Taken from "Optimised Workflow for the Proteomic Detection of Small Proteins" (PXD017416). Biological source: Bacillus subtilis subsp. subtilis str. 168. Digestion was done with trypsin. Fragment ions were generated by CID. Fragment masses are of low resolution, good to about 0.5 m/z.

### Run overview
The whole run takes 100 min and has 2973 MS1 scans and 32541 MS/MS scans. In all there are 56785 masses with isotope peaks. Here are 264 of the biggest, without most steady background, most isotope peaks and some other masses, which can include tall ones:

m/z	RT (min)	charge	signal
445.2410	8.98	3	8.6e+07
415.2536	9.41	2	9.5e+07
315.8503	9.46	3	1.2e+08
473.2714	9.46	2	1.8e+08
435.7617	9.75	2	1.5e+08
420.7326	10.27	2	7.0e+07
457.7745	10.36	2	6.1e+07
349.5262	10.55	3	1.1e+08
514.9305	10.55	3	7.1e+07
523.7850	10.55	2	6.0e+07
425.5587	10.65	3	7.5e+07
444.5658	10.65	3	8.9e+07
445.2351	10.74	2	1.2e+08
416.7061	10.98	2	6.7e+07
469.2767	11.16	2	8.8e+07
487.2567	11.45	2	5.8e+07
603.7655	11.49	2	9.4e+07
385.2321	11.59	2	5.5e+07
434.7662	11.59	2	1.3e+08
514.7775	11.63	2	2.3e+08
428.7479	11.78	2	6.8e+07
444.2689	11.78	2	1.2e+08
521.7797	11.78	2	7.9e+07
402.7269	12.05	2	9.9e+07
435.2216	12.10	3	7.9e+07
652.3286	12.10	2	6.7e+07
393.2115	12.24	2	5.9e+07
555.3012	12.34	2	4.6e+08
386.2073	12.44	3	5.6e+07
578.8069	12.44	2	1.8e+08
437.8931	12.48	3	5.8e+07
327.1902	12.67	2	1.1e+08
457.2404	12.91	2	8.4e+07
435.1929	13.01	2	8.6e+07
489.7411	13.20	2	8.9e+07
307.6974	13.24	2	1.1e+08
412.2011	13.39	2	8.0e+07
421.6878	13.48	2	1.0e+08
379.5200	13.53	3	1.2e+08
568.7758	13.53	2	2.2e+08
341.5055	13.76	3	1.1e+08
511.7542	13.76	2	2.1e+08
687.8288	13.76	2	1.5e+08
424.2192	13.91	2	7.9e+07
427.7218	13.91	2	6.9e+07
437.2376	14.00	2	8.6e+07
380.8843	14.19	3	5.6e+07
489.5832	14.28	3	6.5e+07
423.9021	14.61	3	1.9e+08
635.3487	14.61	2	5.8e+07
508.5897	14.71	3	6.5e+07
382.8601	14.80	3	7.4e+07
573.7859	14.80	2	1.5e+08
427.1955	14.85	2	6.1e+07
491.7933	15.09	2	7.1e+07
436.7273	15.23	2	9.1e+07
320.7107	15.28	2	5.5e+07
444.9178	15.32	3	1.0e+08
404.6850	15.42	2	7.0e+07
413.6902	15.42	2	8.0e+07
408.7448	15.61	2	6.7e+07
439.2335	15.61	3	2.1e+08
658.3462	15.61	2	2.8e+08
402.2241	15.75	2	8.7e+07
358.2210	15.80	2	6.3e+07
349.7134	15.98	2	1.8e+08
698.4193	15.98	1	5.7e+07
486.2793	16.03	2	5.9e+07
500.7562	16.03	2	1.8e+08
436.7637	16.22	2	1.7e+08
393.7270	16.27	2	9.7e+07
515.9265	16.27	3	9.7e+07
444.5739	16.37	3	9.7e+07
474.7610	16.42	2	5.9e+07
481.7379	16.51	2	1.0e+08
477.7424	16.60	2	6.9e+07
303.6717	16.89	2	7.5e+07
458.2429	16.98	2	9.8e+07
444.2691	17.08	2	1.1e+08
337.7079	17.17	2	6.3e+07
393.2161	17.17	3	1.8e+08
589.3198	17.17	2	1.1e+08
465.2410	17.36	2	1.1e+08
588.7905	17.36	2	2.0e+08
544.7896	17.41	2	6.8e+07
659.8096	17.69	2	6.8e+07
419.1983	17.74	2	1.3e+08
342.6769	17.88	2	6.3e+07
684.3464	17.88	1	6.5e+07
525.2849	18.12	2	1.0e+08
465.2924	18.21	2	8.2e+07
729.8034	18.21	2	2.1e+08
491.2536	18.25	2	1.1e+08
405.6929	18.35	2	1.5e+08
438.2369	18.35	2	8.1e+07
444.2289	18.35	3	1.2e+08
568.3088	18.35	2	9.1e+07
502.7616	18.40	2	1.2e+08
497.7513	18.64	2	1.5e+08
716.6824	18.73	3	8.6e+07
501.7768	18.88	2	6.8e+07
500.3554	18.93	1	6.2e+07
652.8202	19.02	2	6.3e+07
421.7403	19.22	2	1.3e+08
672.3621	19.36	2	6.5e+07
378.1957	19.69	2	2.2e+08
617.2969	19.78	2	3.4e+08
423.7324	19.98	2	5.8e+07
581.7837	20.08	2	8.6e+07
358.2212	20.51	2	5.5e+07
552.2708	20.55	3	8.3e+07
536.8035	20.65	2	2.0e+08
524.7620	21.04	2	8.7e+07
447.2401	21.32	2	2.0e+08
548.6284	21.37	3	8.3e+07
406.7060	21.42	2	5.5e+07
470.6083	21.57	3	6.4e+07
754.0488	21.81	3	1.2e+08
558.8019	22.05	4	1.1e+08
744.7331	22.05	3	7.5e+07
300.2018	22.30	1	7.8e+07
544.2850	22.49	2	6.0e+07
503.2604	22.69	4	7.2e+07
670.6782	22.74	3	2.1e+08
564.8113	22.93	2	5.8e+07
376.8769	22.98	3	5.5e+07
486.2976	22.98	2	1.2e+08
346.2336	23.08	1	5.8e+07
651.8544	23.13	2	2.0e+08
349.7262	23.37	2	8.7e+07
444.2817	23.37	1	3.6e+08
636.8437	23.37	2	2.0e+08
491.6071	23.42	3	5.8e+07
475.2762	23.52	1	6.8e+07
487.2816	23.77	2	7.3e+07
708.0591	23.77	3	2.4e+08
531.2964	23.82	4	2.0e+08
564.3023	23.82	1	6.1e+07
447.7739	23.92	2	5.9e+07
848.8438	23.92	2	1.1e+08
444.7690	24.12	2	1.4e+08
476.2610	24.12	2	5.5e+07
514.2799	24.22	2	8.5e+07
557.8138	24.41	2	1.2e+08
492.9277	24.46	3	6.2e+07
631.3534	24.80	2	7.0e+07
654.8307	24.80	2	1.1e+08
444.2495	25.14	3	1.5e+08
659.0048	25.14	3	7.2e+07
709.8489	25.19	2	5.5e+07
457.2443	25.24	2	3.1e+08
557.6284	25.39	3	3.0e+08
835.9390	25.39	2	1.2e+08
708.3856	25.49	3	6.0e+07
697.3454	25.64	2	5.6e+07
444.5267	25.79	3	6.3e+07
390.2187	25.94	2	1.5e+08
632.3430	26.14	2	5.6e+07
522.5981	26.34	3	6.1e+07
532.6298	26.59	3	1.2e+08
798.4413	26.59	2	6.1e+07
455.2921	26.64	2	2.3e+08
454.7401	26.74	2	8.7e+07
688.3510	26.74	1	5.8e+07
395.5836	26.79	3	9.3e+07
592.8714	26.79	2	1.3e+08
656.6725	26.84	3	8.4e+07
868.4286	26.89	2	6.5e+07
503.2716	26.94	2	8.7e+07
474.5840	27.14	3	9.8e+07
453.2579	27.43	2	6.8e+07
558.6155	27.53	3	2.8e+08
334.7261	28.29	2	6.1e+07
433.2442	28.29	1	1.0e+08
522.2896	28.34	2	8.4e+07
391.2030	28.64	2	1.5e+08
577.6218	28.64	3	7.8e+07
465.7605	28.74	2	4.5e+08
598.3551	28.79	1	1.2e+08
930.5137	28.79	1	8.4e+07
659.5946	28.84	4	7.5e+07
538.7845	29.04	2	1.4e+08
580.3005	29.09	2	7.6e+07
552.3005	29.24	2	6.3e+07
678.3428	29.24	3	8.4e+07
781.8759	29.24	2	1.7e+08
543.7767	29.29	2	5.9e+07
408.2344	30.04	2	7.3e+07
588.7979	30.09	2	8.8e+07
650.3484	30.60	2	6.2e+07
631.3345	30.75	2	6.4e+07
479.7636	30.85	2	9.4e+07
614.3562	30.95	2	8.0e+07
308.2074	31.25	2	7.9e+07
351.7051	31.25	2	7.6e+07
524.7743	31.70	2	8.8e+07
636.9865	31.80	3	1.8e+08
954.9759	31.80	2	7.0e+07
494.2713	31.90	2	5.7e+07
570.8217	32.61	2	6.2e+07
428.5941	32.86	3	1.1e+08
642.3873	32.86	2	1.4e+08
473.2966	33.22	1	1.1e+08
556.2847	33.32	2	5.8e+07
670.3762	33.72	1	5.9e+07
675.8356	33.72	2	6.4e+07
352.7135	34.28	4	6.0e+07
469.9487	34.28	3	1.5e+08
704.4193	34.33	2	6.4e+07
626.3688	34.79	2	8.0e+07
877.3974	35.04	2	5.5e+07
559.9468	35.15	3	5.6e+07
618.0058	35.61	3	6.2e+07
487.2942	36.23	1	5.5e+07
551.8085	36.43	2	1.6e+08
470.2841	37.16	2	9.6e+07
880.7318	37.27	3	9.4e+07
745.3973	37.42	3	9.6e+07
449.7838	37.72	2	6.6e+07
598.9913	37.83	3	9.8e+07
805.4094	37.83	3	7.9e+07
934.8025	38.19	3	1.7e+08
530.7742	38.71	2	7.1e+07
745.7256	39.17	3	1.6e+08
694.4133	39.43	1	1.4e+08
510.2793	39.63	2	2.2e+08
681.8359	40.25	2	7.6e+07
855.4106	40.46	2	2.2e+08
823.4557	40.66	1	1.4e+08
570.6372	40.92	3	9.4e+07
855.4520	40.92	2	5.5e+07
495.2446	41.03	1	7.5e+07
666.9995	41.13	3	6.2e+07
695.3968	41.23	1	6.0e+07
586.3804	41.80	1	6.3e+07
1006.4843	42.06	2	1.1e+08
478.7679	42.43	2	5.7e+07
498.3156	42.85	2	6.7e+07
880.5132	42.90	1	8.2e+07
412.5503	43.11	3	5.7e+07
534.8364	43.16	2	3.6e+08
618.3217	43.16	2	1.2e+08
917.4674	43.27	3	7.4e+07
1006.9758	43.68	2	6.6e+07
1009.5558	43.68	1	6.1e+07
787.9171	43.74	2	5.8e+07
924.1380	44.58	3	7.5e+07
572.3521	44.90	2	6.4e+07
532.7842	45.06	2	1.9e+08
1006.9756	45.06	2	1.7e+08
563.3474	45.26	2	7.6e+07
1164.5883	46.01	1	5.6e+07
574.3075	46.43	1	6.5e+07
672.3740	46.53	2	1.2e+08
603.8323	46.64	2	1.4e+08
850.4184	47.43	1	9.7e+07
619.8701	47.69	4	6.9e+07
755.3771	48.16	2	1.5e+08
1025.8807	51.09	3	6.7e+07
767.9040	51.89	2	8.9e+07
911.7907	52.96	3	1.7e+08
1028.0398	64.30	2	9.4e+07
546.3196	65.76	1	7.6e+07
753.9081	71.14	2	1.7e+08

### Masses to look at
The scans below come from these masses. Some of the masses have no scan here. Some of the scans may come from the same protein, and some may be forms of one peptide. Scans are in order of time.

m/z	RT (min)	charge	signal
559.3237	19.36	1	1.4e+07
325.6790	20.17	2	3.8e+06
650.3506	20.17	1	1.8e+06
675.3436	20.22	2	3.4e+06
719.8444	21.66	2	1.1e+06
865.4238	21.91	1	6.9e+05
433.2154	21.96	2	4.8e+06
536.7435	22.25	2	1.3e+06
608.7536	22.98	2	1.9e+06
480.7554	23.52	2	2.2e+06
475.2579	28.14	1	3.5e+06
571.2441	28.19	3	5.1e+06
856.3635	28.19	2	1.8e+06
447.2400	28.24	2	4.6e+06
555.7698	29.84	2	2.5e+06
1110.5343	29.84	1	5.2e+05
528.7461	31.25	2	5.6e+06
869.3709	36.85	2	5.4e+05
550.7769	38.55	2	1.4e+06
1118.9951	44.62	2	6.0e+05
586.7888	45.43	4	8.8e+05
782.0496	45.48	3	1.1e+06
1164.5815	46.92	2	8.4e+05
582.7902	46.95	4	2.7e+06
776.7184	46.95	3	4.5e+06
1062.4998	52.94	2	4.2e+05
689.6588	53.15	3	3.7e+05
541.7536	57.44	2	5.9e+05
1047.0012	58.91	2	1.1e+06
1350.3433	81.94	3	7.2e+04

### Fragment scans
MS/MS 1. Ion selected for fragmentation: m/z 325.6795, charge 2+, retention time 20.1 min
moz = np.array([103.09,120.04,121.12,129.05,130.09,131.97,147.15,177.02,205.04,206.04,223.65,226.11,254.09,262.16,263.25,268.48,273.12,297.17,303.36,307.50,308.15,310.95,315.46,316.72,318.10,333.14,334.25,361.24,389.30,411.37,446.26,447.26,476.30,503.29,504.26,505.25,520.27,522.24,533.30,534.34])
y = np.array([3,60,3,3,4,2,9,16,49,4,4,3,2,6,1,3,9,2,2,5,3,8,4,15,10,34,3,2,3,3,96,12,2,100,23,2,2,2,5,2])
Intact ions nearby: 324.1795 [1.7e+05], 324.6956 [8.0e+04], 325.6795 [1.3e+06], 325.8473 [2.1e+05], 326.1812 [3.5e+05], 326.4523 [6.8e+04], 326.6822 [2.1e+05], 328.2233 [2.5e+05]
Ion assignments: 120.04 -> immonium F; 177.02 -> a2; 205.04 -> y2 or b2; 316.72 -> parent-H2O++; 318.10 -> b3; 333.14 -> y4; 446.26 -> y5; 447.26 -> y5 iso1; 533.30 -> b6; 534.34 -> b6 iso1
Proposed sequence: GFIGASV [good]

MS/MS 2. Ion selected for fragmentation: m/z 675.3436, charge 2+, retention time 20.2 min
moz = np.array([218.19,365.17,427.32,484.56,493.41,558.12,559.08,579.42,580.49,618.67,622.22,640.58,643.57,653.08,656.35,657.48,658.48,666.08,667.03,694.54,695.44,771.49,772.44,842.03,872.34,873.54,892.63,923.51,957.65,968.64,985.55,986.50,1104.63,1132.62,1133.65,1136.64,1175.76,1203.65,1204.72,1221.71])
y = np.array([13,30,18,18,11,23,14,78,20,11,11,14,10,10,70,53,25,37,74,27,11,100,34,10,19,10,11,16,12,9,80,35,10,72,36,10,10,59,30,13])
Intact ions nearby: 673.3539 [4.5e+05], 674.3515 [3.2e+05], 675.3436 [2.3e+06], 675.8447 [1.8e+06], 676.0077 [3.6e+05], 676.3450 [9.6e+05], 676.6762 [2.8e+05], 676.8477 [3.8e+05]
Ion assignments: none made
Proposed sequence: no peptide assigned

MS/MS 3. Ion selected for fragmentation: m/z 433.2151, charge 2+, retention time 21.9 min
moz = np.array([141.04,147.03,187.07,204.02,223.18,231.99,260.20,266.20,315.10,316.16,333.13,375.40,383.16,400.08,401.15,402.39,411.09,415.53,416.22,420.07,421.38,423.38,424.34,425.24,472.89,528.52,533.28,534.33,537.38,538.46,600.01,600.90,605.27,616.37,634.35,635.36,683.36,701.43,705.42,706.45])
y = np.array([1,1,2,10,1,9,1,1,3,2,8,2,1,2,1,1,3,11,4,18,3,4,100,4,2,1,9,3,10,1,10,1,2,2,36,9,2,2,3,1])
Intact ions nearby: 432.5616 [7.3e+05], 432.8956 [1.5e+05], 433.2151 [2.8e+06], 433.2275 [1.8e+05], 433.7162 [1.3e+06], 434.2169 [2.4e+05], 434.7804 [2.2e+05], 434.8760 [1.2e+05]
Ion assignments: 204.02 -> a2; 231.99 -> b2; 315.10 -> b3-H2O; 333.13 -> b3 or y2; 420.07 -> y3; 424.34 -> parent-H2O++; 533.28 -> y4; 534.33 -> y4 iso1; 634.35 -> y5; 635.36 -> y5 iso1; 705.42 -> y6; 706.45 -> y6 iso1
Proposed sequence: C[Carbamidomethyl]ATLSWK [firm]

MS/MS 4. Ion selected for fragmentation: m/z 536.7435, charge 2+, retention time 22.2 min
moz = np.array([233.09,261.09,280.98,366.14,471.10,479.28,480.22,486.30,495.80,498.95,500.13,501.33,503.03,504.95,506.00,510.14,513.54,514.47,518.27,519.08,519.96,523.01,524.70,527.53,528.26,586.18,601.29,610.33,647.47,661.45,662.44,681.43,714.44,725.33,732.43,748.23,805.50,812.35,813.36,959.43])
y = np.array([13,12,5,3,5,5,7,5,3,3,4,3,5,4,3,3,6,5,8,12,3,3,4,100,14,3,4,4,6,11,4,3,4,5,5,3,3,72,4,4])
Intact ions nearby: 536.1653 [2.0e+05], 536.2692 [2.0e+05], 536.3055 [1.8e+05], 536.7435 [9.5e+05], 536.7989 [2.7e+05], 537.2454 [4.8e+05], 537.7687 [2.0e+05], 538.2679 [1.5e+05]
Ion assignments: 233.09 -> a2; 261.09 -> b2; 479.28 -> y4; 480.22 -> y8++; 527.53 -> parent-H2O++; 610.33 -> y5; 725.33 -> y6; 812.35 -> y7; 813.36 -> y7 iso1; 959.43 -> y8
Proposed sequence: IFSDMM[Oxidation]QGK [good]; or IFSDM[Oxidation]MQGK [speculative]
The fragments leave the site open.

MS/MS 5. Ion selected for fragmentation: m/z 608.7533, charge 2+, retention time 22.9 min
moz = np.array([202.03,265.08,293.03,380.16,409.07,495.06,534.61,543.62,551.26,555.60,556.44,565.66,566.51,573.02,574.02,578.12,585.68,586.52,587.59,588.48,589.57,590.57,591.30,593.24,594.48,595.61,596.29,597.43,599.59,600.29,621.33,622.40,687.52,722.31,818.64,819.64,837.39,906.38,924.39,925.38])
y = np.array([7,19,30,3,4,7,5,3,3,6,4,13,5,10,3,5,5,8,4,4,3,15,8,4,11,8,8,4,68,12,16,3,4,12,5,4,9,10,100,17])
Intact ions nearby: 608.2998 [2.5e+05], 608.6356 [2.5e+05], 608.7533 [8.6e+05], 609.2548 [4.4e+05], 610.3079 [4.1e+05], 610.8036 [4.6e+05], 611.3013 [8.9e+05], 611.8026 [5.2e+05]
Ion assignments: 265.08 -> a2; 293.03 -> b2; 380.16 -> b3; 409.07 -> y3; 495.06 -> b4; 578.12 -> b5-H2O; 596.29 -> b5; 599.59 -> parent-H2O++; 621.33 -> y5; 622.40 -> y5 iso1; 722.31 -> y6; 837.39 -> y7; 906.38 -> y8-H2O; 924.39 -> y8; 925.38 -> y8 iso1
Proposed sequence: YESDTPDFDK [firm]

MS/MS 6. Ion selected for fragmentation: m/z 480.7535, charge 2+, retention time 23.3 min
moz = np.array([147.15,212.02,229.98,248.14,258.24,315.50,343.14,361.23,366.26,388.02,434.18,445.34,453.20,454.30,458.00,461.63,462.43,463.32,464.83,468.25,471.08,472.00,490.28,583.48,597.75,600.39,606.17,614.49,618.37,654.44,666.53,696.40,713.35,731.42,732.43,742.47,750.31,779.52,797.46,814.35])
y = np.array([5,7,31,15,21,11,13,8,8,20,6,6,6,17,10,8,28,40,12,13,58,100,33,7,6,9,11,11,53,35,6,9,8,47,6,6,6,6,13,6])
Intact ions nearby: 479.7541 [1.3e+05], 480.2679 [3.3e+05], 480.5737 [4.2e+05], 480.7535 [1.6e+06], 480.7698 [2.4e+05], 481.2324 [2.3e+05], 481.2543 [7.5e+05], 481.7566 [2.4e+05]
Ion assignments: 147.15 -> y1; 212.02 -> b2-H2O; 229.98 -> b2; 248.14 -> y2; 343.14 -> b3; 361.23 -> y3; 366.26 -> y6++; 453.20 -> b4-H2O; 472.00 -> parent-H2O++; 490.28 -> y4; 600.39 -> b5 or y5-H2O; 618.37 -> y5; 696.40 -> b6-NH3; 713.35 -> b6; 731.42 -> y6; 732.43 -> y6 iso1; 797.46 -> b7-NH3; 814.35 -> b7
Proposed sequence: DNLQELTK [firm]

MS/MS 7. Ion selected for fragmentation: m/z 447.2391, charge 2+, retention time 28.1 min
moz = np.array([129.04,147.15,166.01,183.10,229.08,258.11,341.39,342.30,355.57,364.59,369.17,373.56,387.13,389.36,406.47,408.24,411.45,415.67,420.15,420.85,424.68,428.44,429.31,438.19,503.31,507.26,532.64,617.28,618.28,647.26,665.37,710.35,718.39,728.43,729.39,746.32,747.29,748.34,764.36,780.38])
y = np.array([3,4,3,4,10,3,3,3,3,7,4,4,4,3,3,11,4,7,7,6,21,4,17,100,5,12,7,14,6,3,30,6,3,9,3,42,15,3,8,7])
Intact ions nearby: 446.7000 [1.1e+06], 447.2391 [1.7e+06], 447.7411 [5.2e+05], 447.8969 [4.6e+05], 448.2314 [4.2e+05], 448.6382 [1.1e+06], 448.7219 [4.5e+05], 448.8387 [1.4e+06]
Ion assignments: none made
Proposed sequence: unidentified

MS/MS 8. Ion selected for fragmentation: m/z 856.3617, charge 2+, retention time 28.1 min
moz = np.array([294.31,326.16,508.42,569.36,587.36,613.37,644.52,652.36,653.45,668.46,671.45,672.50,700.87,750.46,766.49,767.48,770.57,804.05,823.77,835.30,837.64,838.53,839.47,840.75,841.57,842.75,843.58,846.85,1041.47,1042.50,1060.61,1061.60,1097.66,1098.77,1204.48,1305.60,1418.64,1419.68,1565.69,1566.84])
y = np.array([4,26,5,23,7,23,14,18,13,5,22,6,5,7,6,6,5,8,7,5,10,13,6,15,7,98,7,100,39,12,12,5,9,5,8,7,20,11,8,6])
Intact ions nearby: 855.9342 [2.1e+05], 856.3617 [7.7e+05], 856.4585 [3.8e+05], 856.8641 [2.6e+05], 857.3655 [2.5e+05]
Ion assignments: 294.31 -> y2; 508.42 -> y4; 644.52 -> b10-H2O++; 652.36 -> b5; 668.46 -> y10++; 671.45 -> y5; 672.50 -> y5 iso1; 1041.47 -> b8; 1042.50 -> b8 iso1; 1060.61 -> y8; 1061.60 -> y8 iso1; 1204.48 -> b9; 1305.60 -> b10; 1418.64 -> b11; 1419.68 -> b11 iso1; 1565.69 -> b12; 1566.84 -> b12 iso1
Proposed sequence: YGRC[Carbamidomethyl]DNC[Carbamidomethyl]DYTLFK [firm]

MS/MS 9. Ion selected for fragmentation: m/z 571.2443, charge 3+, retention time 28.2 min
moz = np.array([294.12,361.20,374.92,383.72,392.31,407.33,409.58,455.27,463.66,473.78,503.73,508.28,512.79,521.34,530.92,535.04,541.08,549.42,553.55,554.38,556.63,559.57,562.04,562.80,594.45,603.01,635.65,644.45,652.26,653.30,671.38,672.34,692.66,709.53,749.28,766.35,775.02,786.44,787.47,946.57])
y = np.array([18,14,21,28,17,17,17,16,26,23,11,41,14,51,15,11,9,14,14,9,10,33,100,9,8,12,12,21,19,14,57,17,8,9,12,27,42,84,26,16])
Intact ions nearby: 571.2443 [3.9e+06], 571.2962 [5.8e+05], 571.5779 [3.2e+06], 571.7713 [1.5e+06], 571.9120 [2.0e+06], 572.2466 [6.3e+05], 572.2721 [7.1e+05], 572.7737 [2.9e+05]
The same neutral mass as scan 8, in a different charge state and at about the same time. The peaks in common include scan 8's b5, y2, y4 and y5.
Ion assignments: 294.12 -> y2; 383.72 -> b6++; 407.33 -> y3; 463.66 -> b7++; 473.78 -> y7++; 508.28 -> y4; 521.34 -> b8++; 530.92 -> y8++; 603.01 -> b9++; 644.45 -> b10-H2O++; 652.26 -> b5; 671.38 -> y5; 672.34 -> y5 iso1; 766.35 -> b6; 775.02 -> y12++; 786.44 -> y6; 787.47 -> y6 iso1; 946.57 -> y7
Proposed sequence: YGRC[Carbamidomethyl]DNC[Carbamidomethyl]DYTLFK [firm]

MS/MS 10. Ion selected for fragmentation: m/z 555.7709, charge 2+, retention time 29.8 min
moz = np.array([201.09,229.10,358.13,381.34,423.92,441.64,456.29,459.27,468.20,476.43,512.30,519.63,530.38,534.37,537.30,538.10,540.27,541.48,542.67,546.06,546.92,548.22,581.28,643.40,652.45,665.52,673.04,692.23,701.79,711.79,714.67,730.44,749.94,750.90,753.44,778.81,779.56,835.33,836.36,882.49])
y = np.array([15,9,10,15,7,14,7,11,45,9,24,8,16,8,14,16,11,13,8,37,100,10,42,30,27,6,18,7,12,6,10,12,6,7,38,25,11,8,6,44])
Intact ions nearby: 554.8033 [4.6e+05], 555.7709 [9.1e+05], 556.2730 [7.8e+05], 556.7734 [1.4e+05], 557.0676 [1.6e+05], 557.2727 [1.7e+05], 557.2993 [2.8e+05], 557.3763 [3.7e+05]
Ion assignments: 201.09 -> a2; 229.10 -> b2; 358.13 -> b3; 381.34 -> y3; 459.27 -> b4; 468.20 -> y4; 512.30 -> b5-H2O; 530.38 -> b5; 546.92 -> parent-H2O++; 581.28 -> y5; 643.40 -> b6; 652.45 -> y6; 730.44 -> b7; 753.44 -> y7; 882.49 -> y8
Proposed sequence: DIETALSM[Oxidation]SK [firm]

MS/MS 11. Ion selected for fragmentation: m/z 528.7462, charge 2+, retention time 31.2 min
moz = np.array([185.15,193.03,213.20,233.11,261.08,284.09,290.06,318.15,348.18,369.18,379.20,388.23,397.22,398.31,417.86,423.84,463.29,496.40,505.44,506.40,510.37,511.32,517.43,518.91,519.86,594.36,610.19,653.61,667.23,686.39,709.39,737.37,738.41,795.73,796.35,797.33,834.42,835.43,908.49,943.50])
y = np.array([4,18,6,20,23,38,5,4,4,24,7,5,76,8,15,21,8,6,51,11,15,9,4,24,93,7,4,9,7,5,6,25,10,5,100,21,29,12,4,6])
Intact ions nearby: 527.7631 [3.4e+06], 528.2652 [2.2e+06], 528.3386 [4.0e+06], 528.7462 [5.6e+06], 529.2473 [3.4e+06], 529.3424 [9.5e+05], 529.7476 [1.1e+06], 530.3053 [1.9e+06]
Compared with scan 4, the neutral mass is about 15.99 Da lighter. Recurring here: that scan's b2. Moved by the same mass: that scan's y6 to 709.39, y7 to 796.35, y8 to 943.50.
Ion assignments: 233.11 -> a2; 261.08 -> b2; 348.18 -> b3; 519.86 -> parent-H2O++; 709.39 -> y6; 796.35 -> y7; 797.33 -> y7 iso1; 943.50 -> y8
Proposed sequence: IFSDMMQGK [firm]

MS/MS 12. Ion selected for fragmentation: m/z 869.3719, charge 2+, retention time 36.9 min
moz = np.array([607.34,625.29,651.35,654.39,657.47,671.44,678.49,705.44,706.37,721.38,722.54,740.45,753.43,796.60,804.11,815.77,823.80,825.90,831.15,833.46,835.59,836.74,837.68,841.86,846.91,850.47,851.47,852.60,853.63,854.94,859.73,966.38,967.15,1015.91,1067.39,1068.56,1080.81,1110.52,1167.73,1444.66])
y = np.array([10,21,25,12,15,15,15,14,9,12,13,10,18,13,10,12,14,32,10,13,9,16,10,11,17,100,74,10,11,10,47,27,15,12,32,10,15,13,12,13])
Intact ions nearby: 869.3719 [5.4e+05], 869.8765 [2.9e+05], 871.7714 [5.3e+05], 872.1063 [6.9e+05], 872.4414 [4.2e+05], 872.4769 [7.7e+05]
Ion assignments: 654.39 -> y5-NH3; 671.44 -> y5; 678.49 -> b5; 796.60 -> b12++; 1067.39 -> b8; 1068.56 -> b8 iso1; 1444.66 -> b11
Proposed sequence: [Delta:H(2)C(2)]-YGRC[Carbamidomethyl]DNC[Carbamidomethyl]DYTLFK [speculative]

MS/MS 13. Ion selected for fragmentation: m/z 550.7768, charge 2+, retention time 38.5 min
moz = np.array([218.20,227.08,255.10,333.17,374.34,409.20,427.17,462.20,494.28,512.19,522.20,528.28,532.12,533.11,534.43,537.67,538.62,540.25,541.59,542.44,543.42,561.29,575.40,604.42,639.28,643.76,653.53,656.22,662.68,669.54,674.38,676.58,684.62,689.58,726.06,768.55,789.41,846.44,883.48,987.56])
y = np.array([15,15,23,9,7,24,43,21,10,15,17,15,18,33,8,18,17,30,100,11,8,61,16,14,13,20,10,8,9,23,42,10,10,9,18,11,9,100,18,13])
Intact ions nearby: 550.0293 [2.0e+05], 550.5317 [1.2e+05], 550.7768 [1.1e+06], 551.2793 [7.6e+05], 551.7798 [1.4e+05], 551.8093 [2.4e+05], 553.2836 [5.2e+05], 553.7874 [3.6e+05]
Ion assignments: none made
Proposed sequence: no reliable match

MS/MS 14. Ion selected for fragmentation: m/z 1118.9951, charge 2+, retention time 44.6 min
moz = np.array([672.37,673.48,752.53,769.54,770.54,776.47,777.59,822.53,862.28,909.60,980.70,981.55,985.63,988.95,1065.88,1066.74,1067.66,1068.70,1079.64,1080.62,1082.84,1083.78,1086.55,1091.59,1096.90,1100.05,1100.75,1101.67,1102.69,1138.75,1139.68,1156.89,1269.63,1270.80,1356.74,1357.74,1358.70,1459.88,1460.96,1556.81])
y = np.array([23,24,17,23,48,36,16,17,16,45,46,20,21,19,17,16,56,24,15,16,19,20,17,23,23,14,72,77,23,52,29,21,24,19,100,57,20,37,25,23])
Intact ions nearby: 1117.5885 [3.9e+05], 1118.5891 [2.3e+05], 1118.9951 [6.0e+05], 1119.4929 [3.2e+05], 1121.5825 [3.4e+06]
Ion assignments: 673.48 -> y6-H2O; 822.53 -> y7; 862.28 -> b8-H2O; 909.60 -> y8; 980.70 -> y9; 981.55 -> y9 iso1; 1067.66 -> y10; 1068.70 -> y10 iso1; 1080.62 -> b10-H2O; 1138.75 -> y11; 1139.68 -> y11 iso1; 1269.63 -> y12; 1270.80 -> y12 iso1; 1356.74 -> y13; 1357.74 -> y13 iso1; 1556.81 -> y15
Proposed sequence: FEGEGC[Carbamidomethyl]SISMASASMMTQAIK with an M+1 precursor [good]

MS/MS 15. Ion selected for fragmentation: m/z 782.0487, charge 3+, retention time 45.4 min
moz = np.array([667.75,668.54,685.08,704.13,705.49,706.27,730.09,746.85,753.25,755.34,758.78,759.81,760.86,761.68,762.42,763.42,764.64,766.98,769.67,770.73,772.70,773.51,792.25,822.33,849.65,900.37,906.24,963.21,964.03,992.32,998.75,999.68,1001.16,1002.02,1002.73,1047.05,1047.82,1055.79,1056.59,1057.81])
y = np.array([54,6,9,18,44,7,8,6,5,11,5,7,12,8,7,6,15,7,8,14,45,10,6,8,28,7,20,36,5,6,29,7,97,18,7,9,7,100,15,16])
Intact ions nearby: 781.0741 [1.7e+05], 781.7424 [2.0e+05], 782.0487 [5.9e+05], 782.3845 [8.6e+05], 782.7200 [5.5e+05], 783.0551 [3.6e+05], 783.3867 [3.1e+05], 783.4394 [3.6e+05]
Ion assignments: 685.08 -> y10++; 762.42 -> b7; 822.33 -> y6; 849.65 -> y13++; 906.24 -> y14++; 963.21 -> y15++; 998.75 -> y16++; 1055.79 -> y17++
Proposed sequence: SFNANLDTLYRQVIM[Oxidation]DHYK [good]

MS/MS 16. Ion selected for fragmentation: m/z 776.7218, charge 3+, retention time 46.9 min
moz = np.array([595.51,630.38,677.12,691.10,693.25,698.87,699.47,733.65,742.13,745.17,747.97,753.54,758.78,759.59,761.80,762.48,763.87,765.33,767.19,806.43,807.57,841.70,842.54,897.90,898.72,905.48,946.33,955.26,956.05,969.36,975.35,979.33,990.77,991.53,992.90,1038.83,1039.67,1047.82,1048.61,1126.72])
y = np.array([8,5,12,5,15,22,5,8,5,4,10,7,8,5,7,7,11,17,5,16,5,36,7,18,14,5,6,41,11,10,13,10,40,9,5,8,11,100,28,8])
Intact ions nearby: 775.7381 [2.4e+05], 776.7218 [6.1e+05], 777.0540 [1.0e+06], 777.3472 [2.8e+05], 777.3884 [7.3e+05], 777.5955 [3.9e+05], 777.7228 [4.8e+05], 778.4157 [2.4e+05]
Relative to scan 15, the neutral mass is about 15.98 Da lighter. Shared peaks include scan 15's b7. Moved by the same mass, divided by the ion's charge: scan 15's y6 to 806.43, y10++ to 677.12, y13++ to 841.70, y14++ to 897.90, y15++ to 955.26.
Ion assignments: 595.51 -> y9++; 630.38 -> b6-NH3; 677.12 -> y10++; 693.25 -> y5; 698.87 -> y17+++; 733.65 -> y11++; 747.97 -> y18+++; 761.80 -> b13++; 762.48 -> b7; 806.43 -> y6; 807.57 -> y6 iso1; 841.70 -> y13++; 897.90 -> y14++; 905.48 -> y7; 955.26 -> y15++; 990.77 -> y16++; 1047.82 -> y17++
Proposed sequence: SFNANLDTLYRQVIMDHYK [firm]

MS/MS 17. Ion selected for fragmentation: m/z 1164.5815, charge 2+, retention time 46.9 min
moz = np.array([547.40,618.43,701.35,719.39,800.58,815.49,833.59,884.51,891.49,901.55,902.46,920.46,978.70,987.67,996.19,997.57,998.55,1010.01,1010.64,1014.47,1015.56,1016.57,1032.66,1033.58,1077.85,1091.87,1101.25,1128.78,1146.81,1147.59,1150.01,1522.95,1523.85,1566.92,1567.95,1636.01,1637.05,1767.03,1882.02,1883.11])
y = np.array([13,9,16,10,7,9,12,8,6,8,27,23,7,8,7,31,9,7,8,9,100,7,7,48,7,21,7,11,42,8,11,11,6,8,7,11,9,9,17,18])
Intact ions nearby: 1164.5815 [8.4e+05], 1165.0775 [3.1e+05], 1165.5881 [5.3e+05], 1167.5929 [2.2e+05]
Ion assignments: 1010.01 -> b17++; 1015.56 -> y8-H2O; 1033.58 -> y8; 1091.87 -> b18++; 1522.95 -> b13; 1523.85 -> b13 iso1; 1566.92 -> y12; 1567.95 -> y12 iso1; 1636.01 -> b14; 1637.05 -> b14 iso1; 1767.03 -> b15; 1882.02 -> b16; 1883.11 -> b16 iso1
Proposed sequence: SFNANLDTLYRQVIMDHYK [good]

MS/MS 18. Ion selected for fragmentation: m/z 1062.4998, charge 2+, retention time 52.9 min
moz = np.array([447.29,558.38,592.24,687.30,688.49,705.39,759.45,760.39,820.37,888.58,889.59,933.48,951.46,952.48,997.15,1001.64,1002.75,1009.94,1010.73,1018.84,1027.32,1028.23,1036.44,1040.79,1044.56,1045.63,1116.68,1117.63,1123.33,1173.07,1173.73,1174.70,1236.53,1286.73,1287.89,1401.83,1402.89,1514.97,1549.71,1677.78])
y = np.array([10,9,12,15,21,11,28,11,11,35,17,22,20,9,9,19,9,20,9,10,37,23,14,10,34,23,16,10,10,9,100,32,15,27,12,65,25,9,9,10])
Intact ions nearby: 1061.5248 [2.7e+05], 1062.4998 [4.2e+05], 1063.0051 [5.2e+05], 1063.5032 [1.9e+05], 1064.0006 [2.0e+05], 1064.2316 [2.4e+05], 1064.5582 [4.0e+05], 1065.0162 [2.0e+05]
Ion assignments: none made
Proposed sequence: unknown

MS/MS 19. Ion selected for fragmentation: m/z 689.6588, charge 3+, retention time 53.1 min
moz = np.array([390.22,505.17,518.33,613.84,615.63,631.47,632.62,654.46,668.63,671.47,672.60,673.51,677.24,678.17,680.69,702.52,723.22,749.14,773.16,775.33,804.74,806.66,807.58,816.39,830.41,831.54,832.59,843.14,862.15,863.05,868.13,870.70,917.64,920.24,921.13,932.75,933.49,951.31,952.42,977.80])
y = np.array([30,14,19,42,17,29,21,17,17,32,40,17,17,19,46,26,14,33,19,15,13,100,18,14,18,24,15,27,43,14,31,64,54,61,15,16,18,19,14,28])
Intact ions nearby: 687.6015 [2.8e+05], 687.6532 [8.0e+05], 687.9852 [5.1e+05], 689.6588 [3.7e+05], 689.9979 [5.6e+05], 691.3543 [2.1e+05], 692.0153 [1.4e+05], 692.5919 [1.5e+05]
Ion assignments: 390.22 -> y4 or b3-H2O; 505.17 -> b4-H2O or b9++; 518.33 -> y5; 615.63 -> y12++; 631.47 -> y6; 702.52 -> y7; 723.22 -> b6; 773.16 -> y15++; 775.33 -> b14++; 830.41 -> y16++ or b15-H2O++; 831.54 -> y8; 832.59 -> y8 iso1; 868.13 -> b16++; 917.64 -> b17++; 933.49 -> b8-H2O
Proposed sequence: EYDDSIDLGDIEALQGVSK [good]

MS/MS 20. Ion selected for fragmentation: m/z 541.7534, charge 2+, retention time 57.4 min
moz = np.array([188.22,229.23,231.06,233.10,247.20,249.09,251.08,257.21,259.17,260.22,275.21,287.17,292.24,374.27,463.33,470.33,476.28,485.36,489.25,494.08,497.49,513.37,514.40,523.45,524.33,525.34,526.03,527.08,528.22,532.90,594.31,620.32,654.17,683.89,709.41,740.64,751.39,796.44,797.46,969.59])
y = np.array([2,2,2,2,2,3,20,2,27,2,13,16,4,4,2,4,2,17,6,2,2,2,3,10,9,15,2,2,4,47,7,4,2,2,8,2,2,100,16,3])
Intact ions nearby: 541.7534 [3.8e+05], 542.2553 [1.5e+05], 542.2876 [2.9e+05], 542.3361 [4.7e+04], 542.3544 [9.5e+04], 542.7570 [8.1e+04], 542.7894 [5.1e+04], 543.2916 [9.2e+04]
Ion assignments: none made
Proposed sequence: unknown

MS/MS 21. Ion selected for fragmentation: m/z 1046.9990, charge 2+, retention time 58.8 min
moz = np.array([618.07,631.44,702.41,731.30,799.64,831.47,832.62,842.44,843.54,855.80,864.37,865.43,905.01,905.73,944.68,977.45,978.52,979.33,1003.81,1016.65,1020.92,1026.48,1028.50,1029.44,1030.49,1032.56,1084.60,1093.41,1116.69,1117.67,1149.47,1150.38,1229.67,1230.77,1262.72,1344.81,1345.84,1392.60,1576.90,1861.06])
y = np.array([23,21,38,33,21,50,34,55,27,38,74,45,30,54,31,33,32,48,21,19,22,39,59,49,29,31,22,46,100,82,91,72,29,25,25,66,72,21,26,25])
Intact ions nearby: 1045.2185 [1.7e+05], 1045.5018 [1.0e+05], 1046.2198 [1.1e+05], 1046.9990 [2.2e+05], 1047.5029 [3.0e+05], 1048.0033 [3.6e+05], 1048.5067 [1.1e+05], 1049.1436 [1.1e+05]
Ion assignments: 631.44 -> y6; 702.41 -> y7; 731.30 -> b6-H2O; 831.47 -> y8; 832.62 -> y8 iso1; 864.37 -> b7; 865.43 -> b7 iso1; 944.68 -> y9; 977.45 -> b8; 1116.69 -> y11; 1117.67 -> y11 iso1; 1149.47 -> b10; 1150.38 -> b10 iso1; 1229.67 -> y12; 1230.77 -> y12 iso1; 1262.72 -> b11; 1344.81 -> y13
Proposed sequence: [Delta:H(2)C(2)]-EYDDSIDLGDIEALQGVSK [speculative]

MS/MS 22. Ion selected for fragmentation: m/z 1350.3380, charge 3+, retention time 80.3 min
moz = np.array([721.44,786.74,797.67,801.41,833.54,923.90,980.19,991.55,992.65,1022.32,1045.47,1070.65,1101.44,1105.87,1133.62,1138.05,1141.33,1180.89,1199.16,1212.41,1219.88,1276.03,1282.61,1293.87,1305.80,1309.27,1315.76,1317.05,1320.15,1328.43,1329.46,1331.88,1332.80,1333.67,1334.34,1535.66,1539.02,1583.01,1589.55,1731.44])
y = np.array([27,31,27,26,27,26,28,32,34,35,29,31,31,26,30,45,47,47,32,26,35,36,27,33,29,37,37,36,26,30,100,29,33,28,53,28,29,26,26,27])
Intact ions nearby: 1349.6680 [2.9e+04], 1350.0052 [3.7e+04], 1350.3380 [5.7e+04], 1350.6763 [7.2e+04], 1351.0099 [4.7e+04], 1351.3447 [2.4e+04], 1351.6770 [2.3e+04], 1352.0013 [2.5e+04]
Ion assignments: none made
Proposed sequence: no reliable match

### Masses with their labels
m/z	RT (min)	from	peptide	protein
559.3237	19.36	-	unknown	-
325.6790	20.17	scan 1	GFIGASV	pyrG
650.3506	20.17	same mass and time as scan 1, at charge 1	GFIGASV	pyrG
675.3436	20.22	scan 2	unknown	-
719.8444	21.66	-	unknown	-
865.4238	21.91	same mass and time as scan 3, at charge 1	C[Carbamidomethyl]ATLSWK	sufU
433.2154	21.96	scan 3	C[Carbamidomethyl]ATLSWK	sufU
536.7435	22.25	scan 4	IFSDMM[Oxidation]QGK (site uncertain)	sufU
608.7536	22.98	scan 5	YESDTPDFDK	swrC
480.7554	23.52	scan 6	DNLQELTK	swrC
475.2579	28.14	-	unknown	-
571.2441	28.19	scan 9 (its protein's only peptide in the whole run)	YGRC[Carbamidomethyl]DNC[Carbamidomethyl]DYTLFK	yoyH (rests on one peptide)
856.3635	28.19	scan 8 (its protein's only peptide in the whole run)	YGRC[Carbamidomethyl]DNC[Carbamidomethyl]DYTLFK	yoyH (rests on one peptide)
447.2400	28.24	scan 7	unknown	-
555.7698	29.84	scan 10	DIETALSM[Oxidation]SK	sufU
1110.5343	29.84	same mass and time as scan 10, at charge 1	DIETALSM[Oxidation]SK	sufU
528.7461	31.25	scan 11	IFSDMMQGK	sufU
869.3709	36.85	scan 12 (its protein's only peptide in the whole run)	[Delta:H(2)C(2)]-YGRC[Carbamidomethyl]DNC[Carbamidomethyl]DYTLFK (only a guess)	yoyH, if the peptide is right (rests on one peptide)
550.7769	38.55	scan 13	unknown	-
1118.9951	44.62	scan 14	FEGEGC[Carbamidomethyl]SISMASASMMTQAIK with an M+1 precursor	sufU
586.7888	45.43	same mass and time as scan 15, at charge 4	SFNANLDTLYRQVIM[Oxidation]DHYK	sufU
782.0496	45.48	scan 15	SFNANLDTLYRQVIM[Oxidation]DHYK	sufU
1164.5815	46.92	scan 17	SFNANLDTLYRQVIMDHYK	sufU
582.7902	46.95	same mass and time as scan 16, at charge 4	SFNANLDTLYRQVIMDHYK	sufU
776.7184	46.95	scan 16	SFNANLDTLYRQVIMDHYK	sufU
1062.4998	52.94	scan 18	unknown	-
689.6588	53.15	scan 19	EYDDSIDLGDIEALQGVSK	sufU
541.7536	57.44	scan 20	unknown	-
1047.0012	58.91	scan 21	[Delta:H(2)C(2)]-EYDDSIDLGDIEALQGVSK (only a guess)	sufU, if the peptide is right
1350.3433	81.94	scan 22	unknown	-

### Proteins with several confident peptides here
- Scans 3, 4, 10, 11, 14, 15, 16, 17 and 19: 6 peptides of Zinc-dependent sulfurtransferase SufU (sufU, O32163). These scans cover residues 2-20, 61-81, 84-121 and 128-134 of its 147 residues. Scan 21 may belong here too.
- Scans 5 and 6: 2 peptides of Swarming motility protein SwrC (swrC, O31501). These scans cover residues 147-154 and 652-661 of its 1052 residues.